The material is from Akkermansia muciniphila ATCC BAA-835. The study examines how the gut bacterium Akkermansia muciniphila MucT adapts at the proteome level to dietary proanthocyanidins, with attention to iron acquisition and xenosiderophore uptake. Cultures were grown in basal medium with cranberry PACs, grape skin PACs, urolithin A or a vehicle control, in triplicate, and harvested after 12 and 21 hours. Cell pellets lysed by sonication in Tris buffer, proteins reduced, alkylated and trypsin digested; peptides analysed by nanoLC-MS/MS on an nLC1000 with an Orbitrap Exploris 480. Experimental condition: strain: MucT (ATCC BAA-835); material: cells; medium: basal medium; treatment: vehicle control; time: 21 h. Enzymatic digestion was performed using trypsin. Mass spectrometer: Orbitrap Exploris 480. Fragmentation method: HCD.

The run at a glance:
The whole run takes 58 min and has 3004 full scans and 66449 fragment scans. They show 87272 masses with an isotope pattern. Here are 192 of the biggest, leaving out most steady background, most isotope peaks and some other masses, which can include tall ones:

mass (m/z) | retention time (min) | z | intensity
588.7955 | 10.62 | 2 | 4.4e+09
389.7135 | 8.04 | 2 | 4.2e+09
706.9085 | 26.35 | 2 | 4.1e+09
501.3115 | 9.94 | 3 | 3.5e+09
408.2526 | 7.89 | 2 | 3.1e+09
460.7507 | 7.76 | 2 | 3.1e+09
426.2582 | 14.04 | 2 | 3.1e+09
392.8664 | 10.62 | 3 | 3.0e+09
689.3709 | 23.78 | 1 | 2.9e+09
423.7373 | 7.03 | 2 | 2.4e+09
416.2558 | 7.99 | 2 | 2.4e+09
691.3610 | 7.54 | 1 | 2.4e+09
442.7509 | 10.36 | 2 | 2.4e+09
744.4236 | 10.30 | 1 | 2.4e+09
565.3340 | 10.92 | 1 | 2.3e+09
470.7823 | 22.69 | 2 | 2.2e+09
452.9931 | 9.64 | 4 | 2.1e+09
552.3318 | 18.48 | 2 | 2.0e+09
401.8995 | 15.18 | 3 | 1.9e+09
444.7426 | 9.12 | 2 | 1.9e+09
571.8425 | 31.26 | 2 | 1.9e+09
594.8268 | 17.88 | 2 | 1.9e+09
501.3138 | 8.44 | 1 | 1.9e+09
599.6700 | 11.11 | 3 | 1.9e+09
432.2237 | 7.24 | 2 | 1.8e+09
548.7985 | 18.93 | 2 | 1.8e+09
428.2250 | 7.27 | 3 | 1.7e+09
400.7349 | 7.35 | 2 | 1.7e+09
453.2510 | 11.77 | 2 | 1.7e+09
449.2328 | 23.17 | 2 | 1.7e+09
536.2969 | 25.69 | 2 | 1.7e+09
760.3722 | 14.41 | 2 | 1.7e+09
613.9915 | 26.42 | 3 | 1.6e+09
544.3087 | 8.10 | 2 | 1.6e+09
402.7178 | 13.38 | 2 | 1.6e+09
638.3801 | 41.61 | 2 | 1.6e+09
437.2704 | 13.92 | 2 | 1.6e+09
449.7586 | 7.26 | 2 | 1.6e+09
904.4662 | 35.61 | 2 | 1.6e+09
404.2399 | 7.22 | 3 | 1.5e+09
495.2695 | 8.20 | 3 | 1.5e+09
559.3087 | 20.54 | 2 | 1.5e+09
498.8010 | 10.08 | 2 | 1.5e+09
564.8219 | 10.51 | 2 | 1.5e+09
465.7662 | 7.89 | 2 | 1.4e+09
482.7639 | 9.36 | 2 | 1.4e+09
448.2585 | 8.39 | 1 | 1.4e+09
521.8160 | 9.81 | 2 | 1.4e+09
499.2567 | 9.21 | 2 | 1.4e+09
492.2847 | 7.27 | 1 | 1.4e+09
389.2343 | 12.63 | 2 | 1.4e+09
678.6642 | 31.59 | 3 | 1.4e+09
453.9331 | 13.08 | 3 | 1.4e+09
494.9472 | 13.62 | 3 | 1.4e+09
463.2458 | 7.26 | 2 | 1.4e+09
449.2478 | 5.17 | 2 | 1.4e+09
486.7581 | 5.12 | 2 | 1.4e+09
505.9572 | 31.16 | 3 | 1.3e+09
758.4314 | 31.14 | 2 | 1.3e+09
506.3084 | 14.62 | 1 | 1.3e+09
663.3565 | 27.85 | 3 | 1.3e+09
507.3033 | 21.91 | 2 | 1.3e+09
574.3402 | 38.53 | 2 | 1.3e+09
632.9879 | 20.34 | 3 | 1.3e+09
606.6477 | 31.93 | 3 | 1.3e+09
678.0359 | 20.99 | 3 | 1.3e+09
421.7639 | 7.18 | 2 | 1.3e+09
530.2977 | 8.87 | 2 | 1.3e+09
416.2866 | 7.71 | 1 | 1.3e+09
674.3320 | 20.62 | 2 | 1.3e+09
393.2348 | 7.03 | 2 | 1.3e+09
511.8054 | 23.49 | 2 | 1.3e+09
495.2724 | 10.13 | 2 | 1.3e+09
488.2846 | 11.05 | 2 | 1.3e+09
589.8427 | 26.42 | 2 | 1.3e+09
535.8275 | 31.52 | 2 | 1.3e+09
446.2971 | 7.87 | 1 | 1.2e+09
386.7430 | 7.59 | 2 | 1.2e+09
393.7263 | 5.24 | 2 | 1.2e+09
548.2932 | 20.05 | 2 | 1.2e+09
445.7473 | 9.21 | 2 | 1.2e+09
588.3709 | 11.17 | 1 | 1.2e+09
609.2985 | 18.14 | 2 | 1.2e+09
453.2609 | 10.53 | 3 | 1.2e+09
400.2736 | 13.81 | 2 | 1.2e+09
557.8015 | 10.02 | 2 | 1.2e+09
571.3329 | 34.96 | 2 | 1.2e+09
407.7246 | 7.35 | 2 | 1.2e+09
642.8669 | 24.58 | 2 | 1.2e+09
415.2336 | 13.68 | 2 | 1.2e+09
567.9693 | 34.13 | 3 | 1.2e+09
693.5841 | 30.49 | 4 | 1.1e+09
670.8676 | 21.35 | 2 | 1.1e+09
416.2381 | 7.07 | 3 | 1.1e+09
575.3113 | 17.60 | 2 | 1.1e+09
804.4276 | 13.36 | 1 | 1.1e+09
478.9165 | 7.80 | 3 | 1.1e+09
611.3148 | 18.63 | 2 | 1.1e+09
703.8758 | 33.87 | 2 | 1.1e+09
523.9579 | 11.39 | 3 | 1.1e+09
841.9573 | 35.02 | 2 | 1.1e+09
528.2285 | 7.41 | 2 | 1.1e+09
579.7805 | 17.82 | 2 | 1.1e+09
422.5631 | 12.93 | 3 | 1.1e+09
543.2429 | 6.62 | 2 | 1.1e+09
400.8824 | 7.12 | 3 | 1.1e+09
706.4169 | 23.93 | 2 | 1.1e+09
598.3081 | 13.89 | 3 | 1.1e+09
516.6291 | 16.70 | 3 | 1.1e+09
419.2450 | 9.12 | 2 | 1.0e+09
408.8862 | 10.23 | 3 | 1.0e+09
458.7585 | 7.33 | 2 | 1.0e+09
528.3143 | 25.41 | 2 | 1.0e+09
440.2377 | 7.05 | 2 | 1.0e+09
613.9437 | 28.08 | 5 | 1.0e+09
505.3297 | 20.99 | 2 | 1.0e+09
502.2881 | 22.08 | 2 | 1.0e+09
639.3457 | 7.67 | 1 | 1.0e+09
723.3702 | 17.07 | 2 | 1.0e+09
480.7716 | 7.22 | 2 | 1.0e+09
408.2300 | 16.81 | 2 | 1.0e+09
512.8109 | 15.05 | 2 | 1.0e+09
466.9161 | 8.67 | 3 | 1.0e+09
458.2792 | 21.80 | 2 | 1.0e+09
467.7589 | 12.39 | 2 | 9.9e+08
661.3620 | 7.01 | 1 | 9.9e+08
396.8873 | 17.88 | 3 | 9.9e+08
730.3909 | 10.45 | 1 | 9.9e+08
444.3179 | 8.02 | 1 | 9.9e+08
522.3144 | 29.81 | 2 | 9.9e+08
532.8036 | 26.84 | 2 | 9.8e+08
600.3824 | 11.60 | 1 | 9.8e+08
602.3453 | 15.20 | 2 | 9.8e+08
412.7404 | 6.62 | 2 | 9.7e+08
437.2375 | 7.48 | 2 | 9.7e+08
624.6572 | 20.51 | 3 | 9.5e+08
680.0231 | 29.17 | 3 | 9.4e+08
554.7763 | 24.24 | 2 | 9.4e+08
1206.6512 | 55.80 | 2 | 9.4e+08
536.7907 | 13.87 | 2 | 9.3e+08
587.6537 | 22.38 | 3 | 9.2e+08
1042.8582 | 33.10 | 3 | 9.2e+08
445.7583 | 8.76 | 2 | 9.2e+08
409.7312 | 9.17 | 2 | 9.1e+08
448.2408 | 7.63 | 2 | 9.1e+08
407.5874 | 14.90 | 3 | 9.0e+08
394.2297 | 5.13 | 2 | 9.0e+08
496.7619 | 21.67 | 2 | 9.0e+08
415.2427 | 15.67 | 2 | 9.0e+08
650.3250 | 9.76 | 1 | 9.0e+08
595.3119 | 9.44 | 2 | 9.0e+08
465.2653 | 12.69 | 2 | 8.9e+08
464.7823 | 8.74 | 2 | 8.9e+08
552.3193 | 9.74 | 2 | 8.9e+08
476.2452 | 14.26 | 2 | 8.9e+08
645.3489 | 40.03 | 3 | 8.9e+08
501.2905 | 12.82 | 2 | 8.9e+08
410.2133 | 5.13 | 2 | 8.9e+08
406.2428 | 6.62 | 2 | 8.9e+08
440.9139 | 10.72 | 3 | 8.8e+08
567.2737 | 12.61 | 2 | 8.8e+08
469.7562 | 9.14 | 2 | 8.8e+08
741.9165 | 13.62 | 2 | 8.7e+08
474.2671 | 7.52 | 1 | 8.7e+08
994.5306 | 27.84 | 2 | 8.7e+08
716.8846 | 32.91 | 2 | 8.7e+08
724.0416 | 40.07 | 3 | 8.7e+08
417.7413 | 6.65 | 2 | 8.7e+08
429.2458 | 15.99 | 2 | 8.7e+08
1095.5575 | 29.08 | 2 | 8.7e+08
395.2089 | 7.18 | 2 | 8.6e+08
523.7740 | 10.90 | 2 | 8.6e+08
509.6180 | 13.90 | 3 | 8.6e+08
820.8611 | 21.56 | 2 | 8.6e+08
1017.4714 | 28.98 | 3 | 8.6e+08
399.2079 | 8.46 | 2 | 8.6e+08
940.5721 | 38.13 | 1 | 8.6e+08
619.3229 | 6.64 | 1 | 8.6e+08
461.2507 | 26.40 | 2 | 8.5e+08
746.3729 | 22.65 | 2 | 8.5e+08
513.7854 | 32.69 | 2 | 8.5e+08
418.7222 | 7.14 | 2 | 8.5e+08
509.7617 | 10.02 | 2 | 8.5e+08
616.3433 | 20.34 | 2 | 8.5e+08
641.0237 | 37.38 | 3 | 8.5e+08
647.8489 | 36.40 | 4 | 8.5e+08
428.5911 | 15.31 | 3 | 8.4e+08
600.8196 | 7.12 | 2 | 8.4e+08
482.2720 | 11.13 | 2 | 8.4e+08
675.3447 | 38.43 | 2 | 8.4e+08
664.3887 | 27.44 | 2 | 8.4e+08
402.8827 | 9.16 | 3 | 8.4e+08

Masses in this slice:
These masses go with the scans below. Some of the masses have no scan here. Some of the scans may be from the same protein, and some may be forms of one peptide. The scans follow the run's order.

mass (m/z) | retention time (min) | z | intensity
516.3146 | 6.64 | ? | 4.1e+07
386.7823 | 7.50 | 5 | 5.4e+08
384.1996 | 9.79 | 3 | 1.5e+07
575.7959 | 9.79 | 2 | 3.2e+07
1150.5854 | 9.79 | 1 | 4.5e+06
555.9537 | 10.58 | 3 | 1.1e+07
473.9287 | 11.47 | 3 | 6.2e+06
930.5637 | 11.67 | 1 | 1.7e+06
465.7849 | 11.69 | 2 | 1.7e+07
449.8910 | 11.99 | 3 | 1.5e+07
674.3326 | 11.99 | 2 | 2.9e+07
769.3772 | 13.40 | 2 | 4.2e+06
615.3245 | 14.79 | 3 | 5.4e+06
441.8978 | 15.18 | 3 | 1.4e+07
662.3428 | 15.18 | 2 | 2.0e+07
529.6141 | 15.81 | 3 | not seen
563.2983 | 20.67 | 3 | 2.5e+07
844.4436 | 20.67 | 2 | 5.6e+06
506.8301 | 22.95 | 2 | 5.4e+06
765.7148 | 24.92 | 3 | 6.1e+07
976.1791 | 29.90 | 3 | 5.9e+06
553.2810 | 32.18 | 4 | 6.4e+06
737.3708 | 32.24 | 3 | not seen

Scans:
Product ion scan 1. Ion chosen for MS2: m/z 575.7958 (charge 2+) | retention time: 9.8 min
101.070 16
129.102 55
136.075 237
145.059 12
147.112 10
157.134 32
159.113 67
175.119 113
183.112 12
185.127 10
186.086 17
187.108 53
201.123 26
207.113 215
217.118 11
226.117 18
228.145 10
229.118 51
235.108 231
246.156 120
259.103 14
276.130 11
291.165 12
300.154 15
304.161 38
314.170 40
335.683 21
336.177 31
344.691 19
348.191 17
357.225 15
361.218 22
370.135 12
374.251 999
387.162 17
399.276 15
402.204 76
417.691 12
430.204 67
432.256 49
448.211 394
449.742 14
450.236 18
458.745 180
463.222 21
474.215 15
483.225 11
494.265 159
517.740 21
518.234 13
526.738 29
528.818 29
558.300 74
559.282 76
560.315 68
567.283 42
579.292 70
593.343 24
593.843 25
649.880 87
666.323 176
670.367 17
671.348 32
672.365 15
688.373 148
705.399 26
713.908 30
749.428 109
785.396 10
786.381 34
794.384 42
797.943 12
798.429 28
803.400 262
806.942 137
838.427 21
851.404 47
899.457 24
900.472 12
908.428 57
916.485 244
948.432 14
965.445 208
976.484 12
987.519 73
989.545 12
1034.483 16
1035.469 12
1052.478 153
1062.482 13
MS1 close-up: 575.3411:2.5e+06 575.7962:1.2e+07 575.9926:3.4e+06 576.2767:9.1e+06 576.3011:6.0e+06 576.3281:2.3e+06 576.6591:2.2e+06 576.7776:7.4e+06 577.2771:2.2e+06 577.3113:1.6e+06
Candidate sequences:
1. YALDQQKER (0.99)
Fragment matches:
175.119  y1
304.161  y2
432.256  y3
560.315  y4
688.373  y5
344.691  y5^2
803.400  y6
402.204  y6^2
916.485  y7
458.745  y7^2
987.519  y8
494.265  y8^2
235.108  b2
348.191  b3
463.222  b4
670.367  y5-H2O
671.348  y5-NH3
335.683  y5-H2O^2
336.177  y5-NH3^2
785.396  y6-H2O
899.457  y7-NH3
449.742  y7-H2O^2
450.236  y7-NH3^2
207.113  a2
567.283  p-NH3^2
300.154  internal ALD
101.070  imm(Q)
136.075  imm(Y)

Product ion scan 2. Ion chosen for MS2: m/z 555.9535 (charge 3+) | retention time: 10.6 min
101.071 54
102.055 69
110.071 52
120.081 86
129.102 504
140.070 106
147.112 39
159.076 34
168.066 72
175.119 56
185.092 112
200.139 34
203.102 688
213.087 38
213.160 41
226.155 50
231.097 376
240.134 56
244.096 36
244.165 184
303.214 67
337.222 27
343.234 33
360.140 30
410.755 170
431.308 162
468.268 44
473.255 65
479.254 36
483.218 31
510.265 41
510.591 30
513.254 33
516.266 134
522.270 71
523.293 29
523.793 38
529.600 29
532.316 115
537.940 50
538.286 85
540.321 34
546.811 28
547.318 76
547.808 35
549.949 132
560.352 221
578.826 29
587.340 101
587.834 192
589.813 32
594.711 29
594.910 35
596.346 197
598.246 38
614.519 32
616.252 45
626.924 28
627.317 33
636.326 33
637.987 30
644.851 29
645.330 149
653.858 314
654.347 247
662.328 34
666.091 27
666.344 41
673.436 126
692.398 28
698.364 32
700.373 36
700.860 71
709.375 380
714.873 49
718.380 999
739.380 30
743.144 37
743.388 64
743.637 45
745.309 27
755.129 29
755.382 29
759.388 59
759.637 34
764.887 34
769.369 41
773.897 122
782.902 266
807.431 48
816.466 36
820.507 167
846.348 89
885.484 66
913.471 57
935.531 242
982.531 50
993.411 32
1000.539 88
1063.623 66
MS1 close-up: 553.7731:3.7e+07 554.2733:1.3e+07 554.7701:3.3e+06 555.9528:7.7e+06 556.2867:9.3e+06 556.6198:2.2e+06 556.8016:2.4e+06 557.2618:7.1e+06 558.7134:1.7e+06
Candidate sequences:
1. TEEDQKDFLEKRK (0.99)
Fragment matches:
147.112  y1
303.214  y2
431.308  y3
560.352  y4
673.436  y5
337.222  y5^2
820.507  y6
410.755  y6^2
935.531  y7
468.268  y7^2
1063.623  y8
532.316  y8^2
596.346  y9^2
653.858  y10^2
718.380  y11^2
479.254  y11^3
782.902  y12^2
522.270  y12^3
231.097  b2
360.140  b3
846.348  b7
993.411  b8
129.102  y1-H2O
587.340  y9-H2O^2
587.834  y9-NH3^2
644.851  y10-H2O^2
709.375  y11-H2O^2
773.897  y12-H2O^2
213.087  b2-H2O
203.102  a2
549.949  p-H2O^3
101.071  imm(Q)
102.055  imm(E)
120.081  imm(F)

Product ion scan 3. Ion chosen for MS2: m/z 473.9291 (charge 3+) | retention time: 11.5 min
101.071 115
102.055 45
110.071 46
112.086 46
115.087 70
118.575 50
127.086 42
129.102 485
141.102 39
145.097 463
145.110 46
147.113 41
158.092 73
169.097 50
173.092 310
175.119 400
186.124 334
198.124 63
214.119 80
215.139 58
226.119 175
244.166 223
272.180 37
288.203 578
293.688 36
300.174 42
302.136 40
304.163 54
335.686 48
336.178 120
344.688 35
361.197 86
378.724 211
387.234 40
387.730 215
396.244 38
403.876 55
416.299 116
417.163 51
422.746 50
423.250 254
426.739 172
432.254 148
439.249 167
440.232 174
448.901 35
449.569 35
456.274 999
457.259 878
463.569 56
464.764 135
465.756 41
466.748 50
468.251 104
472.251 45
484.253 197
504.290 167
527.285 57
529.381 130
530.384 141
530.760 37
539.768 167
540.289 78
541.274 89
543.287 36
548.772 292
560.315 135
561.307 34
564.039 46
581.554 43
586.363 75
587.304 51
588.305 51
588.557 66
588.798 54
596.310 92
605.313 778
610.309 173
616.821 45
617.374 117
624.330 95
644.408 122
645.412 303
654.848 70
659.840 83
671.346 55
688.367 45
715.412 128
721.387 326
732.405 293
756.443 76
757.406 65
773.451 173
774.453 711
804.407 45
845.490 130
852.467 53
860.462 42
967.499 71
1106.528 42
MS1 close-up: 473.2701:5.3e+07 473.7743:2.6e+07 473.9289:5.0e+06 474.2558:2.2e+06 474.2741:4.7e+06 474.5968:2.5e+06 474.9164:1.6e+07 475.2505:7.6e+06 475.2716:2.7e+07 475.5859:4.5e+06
Relative to scan 1, this peptide measures about 269.19 Da heavier. The peaks in common include scan 1's y1, y2, y3, y4, y5 and y5^2. Moved by the same mass: scan 1's b2 to 504.290 (b4 here), b3 to 617.374 (b5 here), b4 to 732.405 (b6 here).
Candidate sequences:
1. LRYALDQQKER (0.90)
Fragment matches:
175.119  y1
304.163  y2
432.254  y3
560.315  y4
688.367  y5
344.688  y5^2
504.290  b4
617.374  b5
732.405  b6
860.462  b7
158.092  y1-NH3
543.287  y4-NH3
671.346  y5-NH3
335.686  y5-H2O^2
336.178  y5-NH3^2
127.086  b2-NH3^2
468.251  p-NH3^3
101.071  imm(Q)
102.055  imm(E)
112.086  imm(R-NH3)
Likely interfering peptide: TAEDIKIR (2+), giving b2 173.092, y2 288.203, b3 302.136, y3 416.299, b4 417.163, y4 529.381, y5 644.408, y6 773.451

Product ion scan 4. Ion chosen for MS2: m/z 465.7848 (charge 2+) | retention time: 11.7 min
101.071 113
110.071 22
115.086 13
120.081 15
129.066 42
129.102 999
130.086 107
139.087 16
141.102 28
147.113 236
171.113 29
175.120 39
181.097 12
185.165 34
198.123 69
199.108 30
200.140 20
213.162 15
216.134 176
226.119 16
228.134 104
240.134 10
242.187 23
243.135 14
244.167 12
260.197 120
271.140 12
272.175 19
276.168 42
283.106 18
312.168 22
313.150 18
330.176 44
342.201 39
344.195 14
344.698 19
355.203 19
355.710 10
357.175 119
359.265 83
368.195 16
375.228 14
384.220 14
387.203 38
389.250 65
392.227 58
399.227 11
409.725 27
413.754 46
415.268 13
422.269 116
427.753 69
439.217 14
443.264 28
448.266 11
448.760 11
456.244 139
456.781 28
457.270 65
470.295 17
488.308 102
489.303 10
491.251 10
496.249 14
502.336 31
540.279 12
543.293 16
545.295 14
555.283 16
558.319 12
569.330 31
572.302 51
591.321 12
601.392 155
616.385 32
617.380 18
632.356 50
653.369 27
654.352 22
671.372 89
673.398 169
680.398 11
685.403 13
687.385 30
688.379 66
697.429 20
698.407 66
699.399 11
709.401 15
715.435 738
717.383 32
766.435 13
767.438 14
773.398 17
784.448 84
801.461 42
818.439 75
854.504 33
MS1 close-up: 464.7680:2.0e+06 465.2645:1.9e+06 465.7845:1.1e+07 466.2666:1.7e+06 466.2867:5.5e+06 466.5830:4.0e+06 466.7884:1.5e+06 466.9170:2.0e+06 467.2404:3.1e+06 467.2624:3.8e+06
Candidate sequences:
1. SKNLEVLK (0.99)
Fragment matches:
147.113  y1
260.197  y2
359.265  y3
488.308  y4
601.392  y5
715.435  y6
422.269  y7^2
216.134  b2
330.176  b3
443.264  b4
572.302  b5
671.372  b6
129.102  y1-H2O
130.086  y1-NH3
242.187  y2-H2O
470.295  y4-H2O
697.429  y6-H2O
698.407  y6-NH3
413.754  y7-NH3^2
198.123  b2-H2O
199.108  b2-NH3
312.168  b3-H2O
313.150  b3-NH3
555.283  b5-NH3
654.352  b6-NH3
384.220  b7-NH3^2
415.268  a4
456.781  p-H2O^2
457.270  p-NH3^2
185.165  internal VL-CO
200.140  internal NL-CO
213.162  internal VL
228.134  internal NL
243.135  internal LE
342.201  internal LEV
357.175  internal NLE
456.244  internal NLEV

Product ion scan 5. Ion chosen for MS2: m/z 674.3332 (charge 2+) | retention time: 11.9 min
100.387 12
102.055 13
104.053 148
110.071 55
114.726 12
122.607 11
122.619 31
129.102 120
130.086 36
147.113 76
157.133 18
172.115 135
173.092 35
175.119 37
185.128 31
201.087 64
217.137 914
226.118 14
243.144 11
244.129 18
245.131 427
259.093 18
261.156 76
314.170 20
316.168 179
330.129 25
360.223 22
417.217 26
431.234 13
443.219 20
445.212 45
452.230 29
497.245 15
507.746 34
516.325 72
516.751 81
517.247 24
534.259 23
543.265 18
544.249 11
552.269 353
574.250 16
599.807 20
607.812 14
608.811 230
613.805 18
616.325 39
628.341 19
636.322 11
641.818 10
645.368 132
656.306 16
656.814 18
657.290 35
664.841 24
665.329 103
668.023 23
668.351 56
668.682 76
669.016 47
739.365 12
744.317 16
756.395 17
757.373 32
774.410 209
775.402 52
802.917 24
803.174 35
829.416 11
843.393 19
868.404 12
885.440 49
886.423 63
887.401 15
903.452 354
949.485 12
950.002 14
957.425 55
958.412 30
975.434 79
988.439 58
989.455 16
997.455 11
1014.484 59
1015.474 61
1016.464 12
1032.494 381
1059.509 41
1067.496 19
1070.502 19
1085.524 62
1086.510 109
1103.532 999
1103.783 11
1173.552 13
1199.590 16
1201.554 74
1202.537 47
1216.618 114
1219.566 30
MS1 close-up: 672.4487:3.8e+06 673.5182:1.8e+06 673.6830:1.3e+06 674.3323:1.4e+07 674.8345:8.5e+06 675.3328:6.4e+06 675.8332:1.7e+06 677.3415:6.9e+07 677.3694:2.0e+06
Candidate sequences:
1. MLAEEEERVNK (0.99)
Fragment matches:
147.113  y1
261.156  y2
360.223  y3
516.325  y4
645.368  y5
774.410  y6
903.452  y7
452.230  y7^2
1032.494  y8
516.751  y8^2
1103.532  y9
552.269  y9^2
1216.618  y10
608.811  y10^2
245.131  b2
316.168  b3
445.212  b4
574.250  b5
988.439  b8
1201.554  b10
129.102  y1-H2O
130.086  y1-NH3
243.144  y2-H2O
244.129  y2-NH3
628.341  y5-NH3
756.395  y6-H2O
885.440  y7-H2O
886.423  y7-NH3
443.219  y7-H2O^2
1014.484  y8-H2O
1015.474  y8-NH3
507.746  y8-H2O^2
1085.524  y9-H2O
1086.510  y9-NH3
543.265  y9-H2O^2
1199.590  y10-NH3
599.807  y10-H2O^2
217.137  a2
417.217  a4
1173.552  a10
665.329  p-H2O^2
157.133  internal LA-CO
173.092  internal AE-CO
185.128  internal LA
201.087  internal AE
259.093  internal EE
314.170  internal LAE
330.129  internal AEE
102.055  imm(E)
104.053  imm(M)

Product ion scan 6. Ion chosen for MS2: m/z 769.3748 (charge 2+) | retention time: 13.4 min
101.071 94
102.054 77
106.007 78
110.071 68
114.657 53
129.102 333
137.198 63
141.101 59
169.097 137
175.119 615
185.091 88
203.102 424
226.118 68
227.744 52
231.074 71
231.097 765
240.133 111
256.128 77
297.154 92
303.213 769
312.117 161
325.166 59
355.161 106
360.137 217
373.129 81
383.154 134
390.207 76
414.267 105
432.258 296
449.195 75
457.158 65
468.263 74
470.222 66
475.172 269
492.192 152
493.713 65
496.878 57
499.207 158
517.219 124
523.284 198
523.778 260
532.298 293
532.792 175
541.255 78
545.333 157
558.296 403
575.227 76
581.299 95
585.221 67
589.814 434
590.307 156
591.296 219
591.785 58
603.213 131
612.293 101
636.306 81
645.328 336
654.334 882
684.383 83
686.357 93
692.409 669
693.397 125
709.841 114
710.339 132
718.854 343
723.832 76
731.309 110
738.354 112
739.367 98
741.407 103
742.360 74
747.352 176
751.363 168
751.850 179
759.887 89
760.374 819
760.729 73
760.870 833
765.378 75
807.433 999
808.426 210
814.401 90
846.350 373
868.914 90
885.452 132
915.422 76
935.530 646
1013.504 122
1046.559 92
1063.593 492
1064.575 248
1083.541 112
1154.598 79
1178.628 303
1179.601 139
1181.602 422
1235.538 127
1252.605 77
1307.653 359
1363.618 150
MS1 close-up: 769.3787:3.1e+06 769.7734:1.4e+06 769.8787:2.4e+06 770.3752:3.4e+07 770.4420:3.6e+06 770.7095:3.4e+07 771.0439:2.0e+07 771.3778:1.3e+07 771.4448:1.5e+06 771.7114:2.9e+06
Relative to scan 2, this peptide measures about 128.10 Da lighter. The peaks in common include scan 2's b2, b3 and b7. Shifted by that mass: scan 2's y3 to 303.213 (y2 here), y4 to 432.258 (y3 here), y5 to 545.333 (y4 here), y6 to 692.409 (y5 here), y7 to 807.433 (y6 here).
Candidate sequences:
1. TEEDQKDFLEKR (0.90)
Fragment matches:
175.119  y1
303.213  y2
432.258  y3
545.333  y4
692.409  y5
807.433  y6
935.530  y7
468.263  y7^2
1063.593  y8
532.298  y8^2
1178.628  y9
589.814  y9^2
1307.653  y10
654.334  y10^2
718.854  y11^2
231.097  b2
360.137  b3
475.172  b4
731.309  b6
846.350  b7
1235.538  b10
1363.618  b11
1046.559  y8-NH3
523.284  y8-H2O^2
523.778  y8-NH3^2
581.299  y9-NH3^2
645.328  y10-H2O^2
709.841  y11-H2O^2
710.339  y11-NH3^2
457.158  b4-H2O
585.221  b5-H2O
203.102  a2
760.374  p-H2O^2
760.870  p-NH3^2
101.071  imm(Q)
102.054  imm(E)

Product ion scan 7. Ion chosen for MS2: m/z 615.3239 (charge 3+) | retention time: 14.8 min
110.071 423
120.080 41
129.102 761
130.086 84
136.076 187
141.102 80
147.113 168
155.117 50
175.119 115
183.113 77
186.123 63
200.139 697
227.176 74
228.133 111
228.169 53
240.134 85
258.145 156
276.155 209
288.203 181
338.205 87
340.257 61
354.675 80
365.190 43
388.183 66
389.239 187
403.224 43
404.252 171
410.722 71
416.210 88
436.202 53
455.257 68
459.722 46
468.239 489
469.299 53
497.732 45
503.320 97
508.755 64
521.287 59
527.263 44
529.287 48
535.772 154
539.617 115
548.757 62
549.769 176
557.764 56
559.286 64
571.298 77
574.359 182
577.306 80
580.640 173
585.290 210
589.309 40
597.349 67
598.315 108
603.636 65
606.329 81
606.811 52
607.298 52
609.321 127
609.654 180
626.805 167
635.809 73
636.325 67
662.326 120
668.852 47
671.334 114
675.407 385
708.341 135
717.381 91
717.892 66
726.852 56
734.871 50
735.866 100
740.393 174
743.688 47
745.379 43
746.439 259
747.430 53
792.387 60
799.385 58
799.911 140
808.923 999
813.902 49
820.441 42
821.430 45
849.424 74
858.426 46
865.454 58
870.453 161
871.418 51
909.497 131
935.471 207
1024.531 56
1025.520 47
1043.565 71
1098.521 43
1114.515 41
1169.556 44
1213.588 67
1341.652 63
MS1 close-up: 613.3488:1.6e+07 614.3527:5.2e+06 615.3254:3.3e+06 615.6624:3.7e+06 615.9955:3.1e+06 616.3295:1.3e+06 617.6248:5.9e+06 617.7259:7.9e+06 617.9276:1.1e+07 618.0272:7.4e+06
Candidate sequences:
1. NIHRLGEDYATAVKEK (0.90)
Fragment matches:
147.113  y1
276.155  y2
404.252  y3
503.320  y4
574.359  y5
675.407  y6
338.205  y6^2
746.439  y7
909.497  y8
455.257  y8^2
1024.531  y9
740.393  y13^2
808.923  y14^2
539.617  y14^3
865.454  y15^2
228.133  b2
365.190  b3
521.287  b4
820.441  b7
410.722  b7^2
935.471  b8
468.239  b8^2
1098.521  b9
549.769  b9^2
1169.556  b10
585.290  b10^2
635.809  b11^2
1341.652  b12
671.334  b12^2
849.424  b15^2
129.102  y1-H2O
130.086  y1-NH3
258.145  y2-H2O
799.911  y14-H2O^2
459.722  b8-NH3^2
626.805  b11-H2O^2
662.326  b12-H2O^2
200.139  a2
609.321  p-H2O^3
609.654  p-NH3^3
228.169  internal VK
110.071  imm(H)
136.076  imm(Y)

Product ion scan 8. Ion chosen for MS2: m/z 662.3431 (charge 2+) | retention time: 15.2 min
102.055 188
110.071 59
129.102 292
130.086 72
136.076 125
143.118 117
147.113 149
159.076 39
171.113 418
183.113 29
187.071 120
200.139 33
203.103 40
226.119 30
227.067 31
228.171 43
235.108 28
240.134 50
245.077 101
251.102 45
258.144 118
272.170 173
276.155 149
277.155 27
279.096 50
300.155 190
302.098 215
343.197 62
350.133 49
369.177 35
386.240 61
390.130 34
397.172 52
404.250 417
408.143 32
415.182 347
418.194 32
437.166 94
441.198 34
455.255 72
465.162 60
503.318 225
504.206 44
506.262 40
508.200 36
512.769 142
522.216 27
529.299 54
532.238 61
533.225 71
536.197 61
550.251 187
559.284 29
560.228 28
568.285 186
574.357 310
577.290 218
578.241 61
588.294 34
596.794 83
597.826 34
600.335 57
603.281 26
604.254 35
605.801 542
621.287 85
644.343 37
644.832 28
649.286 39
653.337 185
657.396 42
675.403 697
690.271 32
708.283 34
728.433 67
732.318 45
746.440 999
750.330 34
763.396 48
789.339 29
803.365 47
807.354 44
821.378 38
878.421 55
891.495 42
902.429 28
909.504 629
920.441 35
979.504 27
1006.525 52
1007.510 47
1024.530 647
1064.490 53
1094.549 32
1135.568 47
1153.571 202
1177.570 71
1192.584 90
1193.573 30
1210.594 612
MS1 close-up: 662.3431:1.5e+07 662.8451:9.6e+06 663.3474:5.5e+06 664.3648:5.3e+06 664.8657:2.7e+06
Compared with scan 7, this peptide measures about 520.28 Da lighter. Shared peaks include scan 7's y3, y4, y5, y6, y7, y8, y8^2 and y9. Moved by the same mass: that scan's b7 to 300.155 (b3 here), b8 to 415.182 (b4 here), b9 to 578.241 (b5 here), b10 to 649.286 (b6 here).
Candidate sequences:
1. LGEDYATAVKEK (0.99)
Fragment matches:
147.113  y1
276.155  y2
404.250  y3
503.318  y4
574.357  y5
675.403  y6
746.440  y7
909.504  y8
455.255  y8^2
1024.530  y9
512.769  y9^2
1153.571  y10
577.290  y10^2
1210.594  y11
605.801  y11^2
171.113  b2
300.155  b3
415.182  b4
578.241  b5
649.286  b6
750.330  b7
920.441  b9
1177.570  b11
129.102  y1-H2O
130.086  y1-NH3
258.144  y2-H2O
386.240  y3-H2O
657.396  y6-H2O
728.433  y7-H2O
891.495  y8-H2O
1006.525  y9-H2O
1007.510  y9-NH3
1135.568  y10-H2O
568.285  y10-H2O^2
1192.584  y11-H2O
1193.573  y11-NH3
596.794  y11-H2O^2
397.172  b4-H2O
732.318  b7-H2O
902.429  b9-H2O
143.118  a2
550.251  a5
621.287  a6
653.337  p-H2O^2
159.076  internal GE-CO
187.071  internal GE
227.067  internal ED-H2O
228.171  internal VK
235.108  internal YA
245.077  internal ED
251.102  internal DY-CO
279.096  internal DY
302.098  internal GED
343.197  internal ATAV
350.133  internal DYA
390.130  internal EDY-H2O
408.143  internal EDY
465.162  internal GEDY
102.055  imm(E)
136.076  imm(Y)

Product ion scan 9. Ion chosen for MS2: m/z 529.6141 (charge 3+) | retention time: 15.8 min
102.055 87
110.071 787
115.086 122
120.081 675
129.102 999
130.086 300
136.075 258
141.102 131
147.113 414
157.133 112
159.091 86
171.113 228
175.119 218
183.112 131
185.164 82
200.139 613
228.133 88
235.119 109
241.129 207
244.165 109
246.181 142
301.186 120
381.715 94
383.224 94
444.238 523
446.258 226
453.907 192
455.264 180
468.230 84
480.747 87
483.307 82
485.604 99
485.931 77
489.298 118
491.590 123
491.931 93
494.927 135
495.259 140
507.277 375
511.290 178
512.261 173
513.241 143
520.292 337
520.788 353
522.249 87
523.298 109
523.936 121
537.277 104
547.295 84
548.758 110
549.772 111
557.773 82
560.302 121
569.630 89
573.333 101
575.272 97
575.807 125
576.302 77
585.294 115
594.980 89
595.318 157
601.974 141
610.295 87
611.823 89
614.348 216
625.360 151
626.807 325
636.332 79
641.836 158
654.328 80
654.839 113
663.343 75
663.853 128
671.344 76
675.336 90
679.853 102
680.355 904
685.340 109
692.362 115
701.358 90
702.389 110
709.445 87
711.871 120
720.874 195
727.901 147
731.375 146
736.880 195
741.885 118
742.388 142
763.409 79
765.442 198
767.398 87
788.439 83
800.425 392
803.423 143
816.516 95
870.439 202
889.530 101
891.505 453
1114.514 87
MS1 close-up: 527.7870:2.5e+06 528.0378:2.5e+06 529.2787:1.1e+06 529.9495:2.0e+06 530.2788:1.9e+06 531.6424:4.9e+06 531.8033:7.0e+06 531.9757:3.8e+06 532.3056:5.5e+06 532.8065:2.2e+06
Relative to scan 7, the neutral mass is about 257.13 Da lighter. Recurring here: scan 7's b2, b8^2, b9^2, b10^2, b12^2 and y1. Shifted by that mass, divided by the ion's charge: scan 7's b15^2 to 720.874 (b13^2 here), y7 to 489.298 (y5 here), y9 to 767.398 (y7 here), y13^2 to 611.823 (y11^2 here), y14^2 to 680.355 (y12^2 here).
Candidate sequences:
1. NIHRLGEDYATAVK (0.99)
Fragment matches:
147.113  y1
246.181  y2
489.298  y5
767.398  y7
611.823  y11^2
680.355  y12^2
453.907  y12^3
228.133  b2
468.230  b8^2
549.772  b9^2
585.294  b10^2
671.344  b12^2
720.874  b13^2
129.102  y1-H2O
130.086  y1-NH3
727.901  y13-H2O^2
803.423  b7-NH3
626.807  b11-H2O^2
711.871  b13-H2O^2
200.139  a2
523.936  p-NH3^3
102.055  imm(E)
110.071  imm(H)
136.075  imm(Y)

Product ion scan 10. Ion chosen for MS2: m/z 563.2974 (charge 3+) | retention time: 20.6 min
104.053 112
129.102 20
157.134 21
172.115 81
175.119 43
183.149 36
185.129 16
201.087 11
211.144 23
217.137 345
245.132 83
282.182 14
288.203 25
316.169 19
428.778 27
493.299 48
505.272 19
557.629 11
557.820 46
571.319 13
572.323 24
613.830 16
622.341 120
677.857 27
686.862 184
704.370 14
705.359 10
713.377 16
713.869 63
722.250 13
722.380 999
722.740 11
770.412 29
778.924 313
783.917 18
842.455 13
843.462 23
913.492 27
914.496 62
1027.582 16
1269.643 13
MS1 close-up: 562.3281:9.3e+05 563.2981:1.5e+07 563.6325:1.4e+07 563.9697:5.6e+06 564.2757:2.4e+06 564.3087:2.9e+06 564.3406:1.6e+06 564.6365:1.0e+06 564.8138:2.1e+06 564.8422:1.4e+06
Relative to scan 5, the neutral mass is about 340.22 Da heavier. Shared peaks include scan 5's b2 and b3. Shifted by that mass, divided by the ion's charge: that scan's y7^2 to 622.341 (y10^2 here), y8^2 to 686.862 (y11^2 here), y9^2 to 722.380 (y12^2 here), y10^2 to 778.924 (y13^2 here).
Candidate sequences:
1. MLAEEEERVNKALR (0.99)
Fragment matches:
175.119  y1
288.203  y2
428.778  y7^2
493.299  y8^2
557.820  y9^2
622.341  y10^2
686.862  y11^2
722.380  y12^2
778.924  y13^2
245.132  b2
316.169  b3
613.830  y10-NH3^2
677.857  y11-H2O^2
713.377  y12-H2O^2
713.869  y12-NH3^2
770.412  y13-NH3^2
217.137  a2
157.134  internal LA-CO
185.129  internal LA
201.087  internal AE
104.053  imm(M)

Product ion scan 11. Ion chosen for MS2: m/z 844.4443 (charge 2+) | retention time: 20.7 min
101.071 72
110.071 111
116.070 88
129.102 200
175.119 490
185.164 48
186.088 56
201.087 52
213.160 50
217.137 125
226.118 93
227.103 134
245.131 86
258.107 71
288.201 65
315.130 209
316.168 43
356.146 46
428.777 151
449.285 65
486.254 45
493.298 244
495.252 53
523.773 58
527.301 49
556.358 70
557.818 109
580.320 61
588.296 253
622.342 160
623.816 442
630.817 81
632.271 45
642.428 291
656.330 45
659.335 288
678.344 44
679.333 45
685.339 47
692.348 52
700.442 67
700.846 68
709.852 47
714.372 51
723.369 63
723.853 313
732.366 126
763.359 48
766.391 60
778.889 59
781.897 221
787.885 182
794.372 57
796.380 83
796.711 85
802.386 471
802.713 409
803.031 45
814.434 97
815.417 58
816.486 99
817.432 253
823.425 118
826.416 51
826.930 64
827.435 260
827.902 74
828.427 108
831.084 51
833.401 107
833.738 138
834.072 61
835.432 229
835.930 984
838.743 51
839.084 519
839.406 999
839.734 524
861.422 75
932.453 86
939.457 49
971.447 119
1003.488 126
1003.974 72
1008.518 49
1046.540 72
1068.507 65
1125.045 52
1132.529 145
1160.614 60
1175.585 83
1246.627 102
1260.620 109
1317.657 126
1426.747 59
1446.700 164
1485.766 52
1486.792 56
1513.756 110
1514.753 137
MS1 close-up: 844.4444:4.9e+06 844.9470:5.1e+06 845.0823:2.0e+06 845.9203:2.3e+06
The same neutral mass as scan 10, at another charge and at about the same time. Recurring here: scan 10's b2, b3, y1, y2, y7^2, y8^2, y9^2 and y10^2.
Candidate sequences:
1. MLAEEEERVNKALR (0.99)
Fragment matches:
175.119  y1
288.201  y2
700.442  y6
428.777  y7^2
493.298  y8^2
557.818  y9^2
622.342  y10^2
245.131  b2
316.168  b3
700.846  b12^2
1513.756  b13
678.344  y11-NH3^2
656.330  b11-H2O^2
217.137  a2
1485.766  a13
835.432  p-H2O^2
835.930  p-NH3^2
1514.753  b13 M+1
Likely interfering peptide: VIVHMLSHEEAAEQP (2+), giving y1 116.070, b2 213.160, b4 449.285, b9 1046.540, b10 1175.585, b11 1246.627, b12 1317.657, b13 1446.700

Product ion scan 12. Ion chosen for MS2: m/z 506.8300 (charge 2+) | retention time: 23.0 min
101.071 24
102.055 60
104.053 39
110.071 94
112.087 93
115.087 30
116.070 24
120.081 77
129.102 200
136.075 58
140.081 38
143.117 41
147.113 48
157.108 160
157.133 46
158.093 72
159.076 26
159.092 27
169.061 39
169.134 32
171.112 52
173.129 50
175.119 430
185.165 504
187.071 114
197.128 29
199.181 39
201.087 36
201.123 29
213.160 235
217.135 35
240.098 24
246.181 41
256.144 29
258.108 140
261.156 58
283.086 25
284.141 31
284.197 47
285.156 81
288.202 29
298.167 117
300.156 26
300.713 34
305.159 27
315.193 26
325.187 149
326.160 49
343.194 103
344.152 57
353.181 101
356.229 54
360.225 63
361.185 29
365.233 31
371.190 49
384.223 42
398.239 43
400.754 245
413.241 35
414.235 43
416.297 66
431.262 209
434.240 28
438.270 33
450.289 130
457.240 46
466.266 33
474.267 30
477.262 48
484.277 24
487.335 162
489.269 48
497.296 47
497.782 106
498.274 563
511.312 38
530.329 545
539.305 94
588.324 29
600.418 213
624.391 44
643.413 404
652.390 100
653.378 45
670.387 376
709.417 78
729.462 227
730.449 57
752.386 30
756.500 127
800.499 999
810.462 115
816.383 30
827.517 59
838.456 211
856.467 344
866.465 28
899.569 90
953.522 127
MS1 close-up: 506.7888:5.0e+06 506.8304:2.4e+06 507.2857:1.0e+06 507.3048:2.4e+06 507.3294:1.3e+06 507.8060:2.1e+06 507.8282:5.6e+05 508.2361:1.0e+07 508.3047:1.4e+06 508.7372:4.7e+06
Candidate sequences:
1. LVAELAKLR (0.99)
Fragment matches:
175.119  y1
288.202  y2
416.297  y3
487.335  y4
600.418  y5
300.713  y5^2
729.462  y6
365.233  y6^2
800.499  y7
400.754  y7^2
899.569  y8
450.289  y8^2
213.160  b2
284.197  b3
413.241  b4
157.108  y1-H2O
158.093  y1-NH3
356.229  y6-H2O^2
185.165  a2
300.156  internal VAE
102.055  imm(E)
112.087  imm(R-NH3)
Likely interfering peptide: EGALIVANVK (2+), giving y1 147.113, b2 187.071, y2 246.181, b3 258.108, y3 360.225, b4 371.190, y4 431.262, b5 484.277, y5 530.329, y6 643.413, y7 756.500

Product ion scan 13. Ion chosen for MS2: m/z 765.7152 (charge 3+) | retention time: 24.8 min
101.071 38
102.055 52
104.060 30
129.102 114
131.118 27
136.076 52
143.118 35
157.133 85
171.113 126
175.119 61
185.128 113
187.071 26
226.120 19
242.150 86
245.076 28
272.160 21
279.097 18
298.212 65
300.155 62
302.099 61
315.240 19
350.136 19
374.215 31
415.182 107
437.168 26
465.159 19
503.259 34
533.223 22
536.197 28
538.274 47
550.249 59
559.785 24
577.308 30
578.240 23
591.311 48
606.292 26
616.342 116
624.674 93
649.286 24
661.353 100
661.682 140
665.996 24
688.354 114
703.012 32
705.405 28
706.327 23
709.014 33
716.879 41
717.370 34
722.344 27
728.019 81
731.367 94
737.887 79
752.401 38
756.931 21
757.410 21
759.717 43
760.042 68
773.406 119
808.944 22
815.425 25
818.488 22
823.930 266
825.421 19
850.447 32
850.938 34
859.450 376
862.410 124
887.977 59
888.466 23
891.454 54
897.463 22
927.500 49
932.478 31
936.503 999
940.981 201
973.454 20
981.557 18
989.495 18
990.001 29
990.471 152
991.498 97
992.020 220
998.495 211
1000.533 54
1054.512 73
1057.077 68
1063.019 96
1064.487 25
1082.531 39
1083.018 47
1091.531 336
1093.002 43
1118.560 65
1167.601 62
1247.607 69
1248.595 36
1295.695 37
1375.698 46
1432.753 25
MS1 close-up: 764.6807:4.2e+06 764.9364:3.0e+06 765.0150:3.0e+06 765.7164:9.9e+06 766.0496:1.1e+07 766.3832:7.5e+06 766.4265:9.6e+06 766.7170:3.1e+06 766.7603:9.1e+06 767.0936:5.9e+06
Compared with scan 8, this peptide measures about 971.45 Da heavier. Recurring here: scan 8's b2, b3, b4, b5 and b6. Shifted by that mass, divided by the ion's charge: scan 8's y1 to 1118.560 (y9 here), y2 to 1247.607 (y10 here), y3 to 1375.698 (y11 here), y8^2 to 940.981 (y16^2 here), y9^2 to 998.495 (y17^2 here).
Candidate sequences:
1. LGEDYATAVKEKQMDLEQAR (0.99)
Fragment matches:
175.119  y1
374.215  y3
503.259  y4
616.342  y5
731.367  y6
862.410  y7
990.471  y8
1118.560  y9
559.785  y9^2
1247.607  y10
1375.698  y11
688.354  y11^2
737.887  y12^2
773.406  y13^2
823.930  y14^2
859.450  y15^2
940.981  y16^2
998.495  y17^2
665.996  y17^3
1063.019  y18^2
709.014  y18^3
1091.531  y19^2
728.019  y19^3
171.113  b2
300.155  b3
415.182  b4
578.240  b5
649.286  b6
717.370  b13^2
815.425  y14-NH3^2
850.447  y15-H2O^2
850.938  y15-NH3^2
932.478  y16-NH3^2
989.495  y17-H2O^2
1054.512  y18-NH3^2
1082.531  y19-H2O^2
1083.018  y19-NH3^2
143.118  a2
272.160  a3
550.249  a5
759.717  p-H2O^3
760.042  p-NH3^3
187.071  internal GE
245.076  internal ED
279.097  internal DY
302.099  internal GED
350.136  internal DYA
465.159  internal GEDY
101.071  imm(Q)
102.055  imm(E)
136.076  imm(Y)
990.001  y17-H2O^2 M+1
Likely interfering peptide: ALIQPGTLAHKLYGKDSVTER (3+), giving b2 185.128, b3 298.212, y5 591.311, y8 891.454, y10 1167.601, y11 1295.695, y12 1432.753

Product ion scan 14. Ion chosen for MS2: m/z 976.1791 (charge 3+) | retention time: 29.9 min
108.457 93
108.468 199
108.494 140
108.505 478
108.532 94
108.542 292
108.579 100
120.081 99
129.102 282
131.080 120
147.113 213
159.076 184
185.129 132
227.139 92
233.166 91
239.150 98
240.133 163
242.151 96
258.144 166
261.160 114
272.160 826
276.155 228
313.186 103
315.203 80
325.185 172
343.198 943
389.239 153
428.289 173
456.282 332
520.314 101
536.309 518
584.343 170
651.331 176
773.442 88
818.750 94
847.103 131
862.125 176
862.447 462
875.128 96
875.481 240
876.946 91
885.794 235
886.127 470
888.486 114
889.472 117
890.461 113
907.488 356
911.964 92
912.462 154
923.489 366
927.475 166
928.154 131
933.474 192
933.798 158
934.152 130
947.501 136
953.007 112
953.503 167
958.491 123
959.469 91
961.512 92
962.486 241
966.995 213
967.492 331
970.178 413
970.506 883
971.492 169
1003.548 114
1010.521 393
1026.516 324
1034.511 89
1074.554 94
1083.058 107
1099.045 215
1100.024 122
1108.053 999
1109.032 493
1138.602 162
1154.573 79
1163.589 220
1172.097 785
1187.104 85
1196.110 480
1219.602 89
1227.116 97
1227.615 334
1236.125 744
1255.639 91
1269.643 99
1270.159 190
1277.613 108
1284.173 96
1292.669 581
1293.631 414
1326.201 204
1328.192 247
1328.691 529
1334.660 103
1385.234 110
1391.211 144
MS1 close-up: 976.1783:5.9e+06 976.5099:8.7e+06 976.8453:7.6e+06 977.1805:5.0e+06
Candidate sequences:
1. SALALQKYQTALTRTEEDQKDFLEK (0.99)
Fragment matches:
147.113  y1
276.155  y2
389.239  y3
536.309  y4
651.331  y5
907.488  y7
911.964  y15^2
962.486  y16^2
1026.516  y17^2
1108.053  y18^2
1172.097  y19^2
1236.125  y20^2
1292.669  y21^2
1328.192  y22^2
885.794  y22^3
923.489  y23^3
159.076  b2
272.160  b3
343.198  b4
456.282  b5
584.343  b6
1003.548  b9
773.442  b14^2
888.486  b16^2
953.007  b17^2
1010.521  b18^2
1074.554  b19^2
1138.602  b20^2
1196.110  b21^2
1269.643  b22^2
129.102  y1-H2O
258.144  y2-H2O
889.472  y7-H2O
890.461  y7-NH3
1099.045  y18-H2O^2
1163.589  y19-NH3^2
1227.116  y20-H2O^2
1227.615  y20-NH3^2
325.185  b4-H2O
1187.104  b21-H2O^2
131.080  a2
315.203  a4
428.289  a5
970.178  p-H2O^3
970.506  p-NH3^3
185.129  internal AL
233.166  internal FL-CO
242.151  internal LQ
261.160  internal FL
313.186  internal ALQ
120.081  imm(F)
886.127  y22^3 M+1
912.462  y15^2 M+1
953.503  b17^2 M+1
1328.691  y22^2 M+1

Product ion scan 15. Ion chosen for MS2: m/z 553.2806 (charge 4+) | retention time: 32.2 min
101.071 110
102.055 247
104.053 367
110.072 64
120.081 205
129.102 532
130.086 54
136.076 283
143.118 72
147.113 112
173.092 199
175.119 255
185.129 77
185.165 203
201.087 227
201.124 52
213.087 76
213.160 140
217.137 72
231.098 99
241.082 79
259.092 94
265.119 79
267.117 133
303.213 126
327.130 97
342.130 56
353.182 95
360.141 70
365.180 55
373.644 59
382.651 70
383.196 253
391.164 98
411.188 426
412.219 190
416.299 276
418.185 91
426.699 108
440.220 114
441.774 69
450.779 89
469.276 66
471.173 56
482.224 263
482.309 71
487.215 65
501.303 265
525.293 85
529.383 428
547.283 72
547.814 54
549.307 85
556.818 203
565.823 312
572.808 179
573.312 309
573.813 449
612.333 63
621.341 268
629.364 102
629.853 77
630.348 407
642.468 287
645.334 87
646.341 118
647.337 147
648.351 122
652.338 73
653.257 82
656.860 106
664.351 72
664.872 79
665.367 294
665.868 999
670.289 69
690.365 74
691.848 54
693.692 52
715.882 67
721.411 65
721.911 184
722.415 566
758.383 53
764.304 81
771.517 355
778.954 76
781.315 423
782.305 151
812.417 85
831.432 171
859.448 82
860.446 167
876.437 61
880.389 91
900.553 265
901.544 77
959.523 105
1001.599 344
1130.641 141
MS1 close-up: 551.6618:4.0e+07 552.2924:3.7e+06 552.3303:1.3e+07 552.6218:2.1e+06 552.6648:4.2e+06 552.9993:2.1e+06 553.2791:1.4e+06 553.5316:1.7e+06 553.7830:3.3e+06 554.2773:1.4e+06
Candidate sequences:
1. MYKDDQVAEETEEIILKR (0.99)
Fragment matches:
175.119  y1
303.213  y2
416.299  y3
529.383  y4
642.468  y5
771.517  y6
900.553  y7
450.779  y7^2
1001.599  y8
501.303  y8^2
1130.641  y9
565.823  y9^2
630.348  y10^2
665.868  y11^2
693.692  y17^3
653.257  b5
327.130  b5^2
781.315  b6
391.164  b6^2
880.389  b7
441.774  y7-H2O^2
556.818  y9-H2O^2
621.341  y10-H2O^2
656.860  y11-H2O^2
382.651  b6-NH3^2
267.117  a2
173.092  internal AE-CO
201.087  internal AE
213.087  internal ET-H2O
231.098  internal ET
241.082  internal EE-H2O
259.092  internal EE
342.130  internal EET-H2O
360.141  internal EET
487.215  internal KDDQ
101.071  imm(Q)
102.055  imm(E)
104.053  imm(M)
136.076  imm(Y)

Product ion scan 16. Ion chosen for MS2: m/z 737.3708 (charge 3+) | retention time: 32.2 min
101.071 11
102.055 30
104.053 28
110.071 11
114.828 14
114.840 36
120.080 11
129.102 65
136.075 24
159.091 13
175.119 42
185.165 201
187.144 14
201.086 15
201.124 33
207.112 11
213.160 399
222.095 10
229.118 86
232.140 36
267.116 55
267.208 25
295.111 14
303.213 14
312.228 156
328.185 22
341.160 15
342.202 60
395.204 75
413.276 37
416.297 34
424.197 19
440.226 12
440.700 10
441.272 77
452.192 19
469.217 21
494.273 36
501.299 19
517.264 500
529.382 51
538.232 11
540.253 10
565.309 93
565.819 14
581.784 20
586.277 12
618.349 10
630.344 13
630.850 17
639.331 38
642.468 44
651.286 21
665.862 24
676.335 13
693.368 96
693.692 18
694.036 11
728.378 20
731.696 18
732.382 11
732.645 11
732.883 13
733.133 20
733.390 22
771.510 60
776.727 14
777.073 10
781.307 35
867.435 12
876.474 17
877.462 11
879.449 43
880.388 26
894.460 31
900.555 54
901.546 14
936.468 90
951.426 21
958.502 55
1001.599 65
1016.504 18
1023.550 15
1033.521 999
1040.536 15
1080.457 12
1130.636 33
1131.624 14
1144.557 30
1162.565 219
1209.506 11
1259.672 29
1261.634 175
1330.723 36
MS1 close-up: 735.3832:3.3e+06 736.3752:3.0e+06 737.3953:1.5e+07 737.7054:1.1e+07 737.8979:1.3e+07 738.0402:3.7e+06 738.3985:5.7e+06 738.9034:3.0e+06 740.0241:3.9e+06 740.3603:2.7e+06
The same neutral mass as scan 15, in a different charge state and at about the same time. Recurring here: that scan's y7, y8, y8^2, y9, y9^2, y10^2, y11^2 and y17^3.
Candidate sequences:
1. MYKDDQVAEETEEIILKR (0.99)
Fragment matches:
175.119  y1
303.213  y2
416.297  y3
529.382  y4
642.468  y5
771.510  y6
900.555  y7
1001.599  y8
501.299  y8^2
1130.636  y9
565.819  y9^2
1259.672  y10
630.344  y10^2
1330.723  y11
665.862  y11^2
894.460  y15^2
958.502  y16^2
693.692  y17^3
295.111  b2
538.232  b4
781.307  b6
880.388  b7
440.700  b7^2
951.426  b8
1080.457  b9
1209.506  b10
267.116  a2
395.204  a3
731.696  p-NH3^3
101.071  imm(Q)
102.055  imm(E)
104.053  imm(M)
136.075  imm(Y)
630.850  y10^2 M+1
Likely interfering peptide: VLVEPGWQAVYGR (2+), giving b2 213.160, y2 232.140, b3 312.228, b4 441.272, y4 494.273, y5 565.309, y6 693.368, y7 879.449, y8 936.468, y9 1033.521, y10 1162.565, y11 1261.634

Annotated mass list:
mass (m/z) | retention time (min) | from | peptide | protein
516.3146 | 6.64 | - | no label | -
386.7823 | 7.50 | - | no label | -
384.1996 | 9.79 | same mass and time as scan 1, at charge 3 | YALDQQKER | HlyD family efflux transporter periplasmic adaptor subunit (B2UPZ6)
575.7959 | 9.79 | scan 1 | YALDQQKER | HlyD family efflux transporter periplasmic adaptor subunit (B2UPZ6)
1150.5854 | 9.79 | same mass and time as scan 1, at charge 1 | YALDQQKER | HlyD family efflux transporter periplasmic adaptor subunit (B2UPZ6)
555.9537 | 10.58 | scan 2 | TEEDQKDFLEKRK | HlyD family efflux transporter periplasmic adaptor subunit (B2UPZ6)
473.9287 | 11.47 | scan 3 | LRYALDQQKER | HlyD family efflux transporter periplasmic adaptor subunit (B2UPZ6)
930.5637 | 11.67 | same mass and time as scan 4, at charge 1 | SKNLEVLK | HlyD family efflux transporter periplasmic adaptor subunit (B2UPZ6)
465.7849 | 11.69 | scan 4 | SKNLEVLK | HlyD family efflux transporter periplasmic adaptor subunit (B2UPZ6)
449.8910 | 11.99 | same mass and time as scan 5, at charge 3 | MLAEEEERVNK | HlyD family efflux transporter periplasmic adaptor subunit (B2UPZ6)
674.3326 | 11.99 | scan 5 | MLAEEEERVNK | HlyD family efflux transporter periplasmic adaptor subunit (B2UPZ6)
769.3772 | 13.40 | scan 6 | TEEDQKDFLEKR | HlyD family efflux transporter periplasmic adaptor subunit (B2UPZ6)
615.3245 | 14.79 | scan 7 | NIHRLGEDYATAVKEK | HlyD family efflux transporter periplasmic adaptor subunit (B2UPZ6)
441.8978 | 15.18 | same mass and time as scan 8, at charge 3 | LGEDYATAVKEK | HlyD family efflux transporter periplasmic adaptor subunit (B2UPZ6)
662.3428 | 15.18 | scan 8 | LGEDYATAVKEK | HlyD family efflux transporter periplasmic adaptor subunit (B2UPZ6)
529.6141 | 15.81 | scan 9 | NIHRLGEDYATAVK | HlyD family efflux transporter periplasmic adaptor subunit (B2UPZ6)
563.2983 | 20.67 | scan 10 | MLAEEEERVNKALR | HlyD family efflux transporter periplasmic adaptor subunit (B2UPZ6)
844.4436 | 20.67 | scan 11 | MLAEEEERVNKALR | HlyD family efflux transporter periplasmic adaptor subunit (B2UPZ6)
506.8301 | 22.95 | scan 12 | LVAELAKLR | HlyD family efflux transporter periplasmic adaptor subunit (B2UPZ6)
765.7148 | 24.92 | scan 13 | LGEDYATAVKEKQMDLEQAR | HlyD family efflux transporter periplasmic adaptor subunit (B2UPZ6)
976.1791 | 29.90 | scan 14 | SALALQKYQTALTRTEEDQKDFLEK | HlyD family efflux transporter periplasmic adaptor subunit (B2UPZ6)
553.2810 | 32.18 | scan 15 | MYKDDQVAEETEEIILKR | HlyD family efflux transporter periplasmic adaptor subunit (B2UPZ6)
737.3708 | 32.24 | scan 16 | MYKDDQVAEETEEIILKR | HlyD family efflux transporter periplasmic adaptor subunit (B2UPZ6)

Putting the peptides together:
- Scans 1, 2, 3, 4, 5, 6, 7, 8, 9, 10, 11, 12, 13, 14, 15 and 16: 14 peptides of HlyD family efflux transporter periplasmic adaptor subunit (Amuc_0694, B2UPZ6). These scans cover residues 89-134, 137-150, 165-182 and 199-231 of its 394 residues.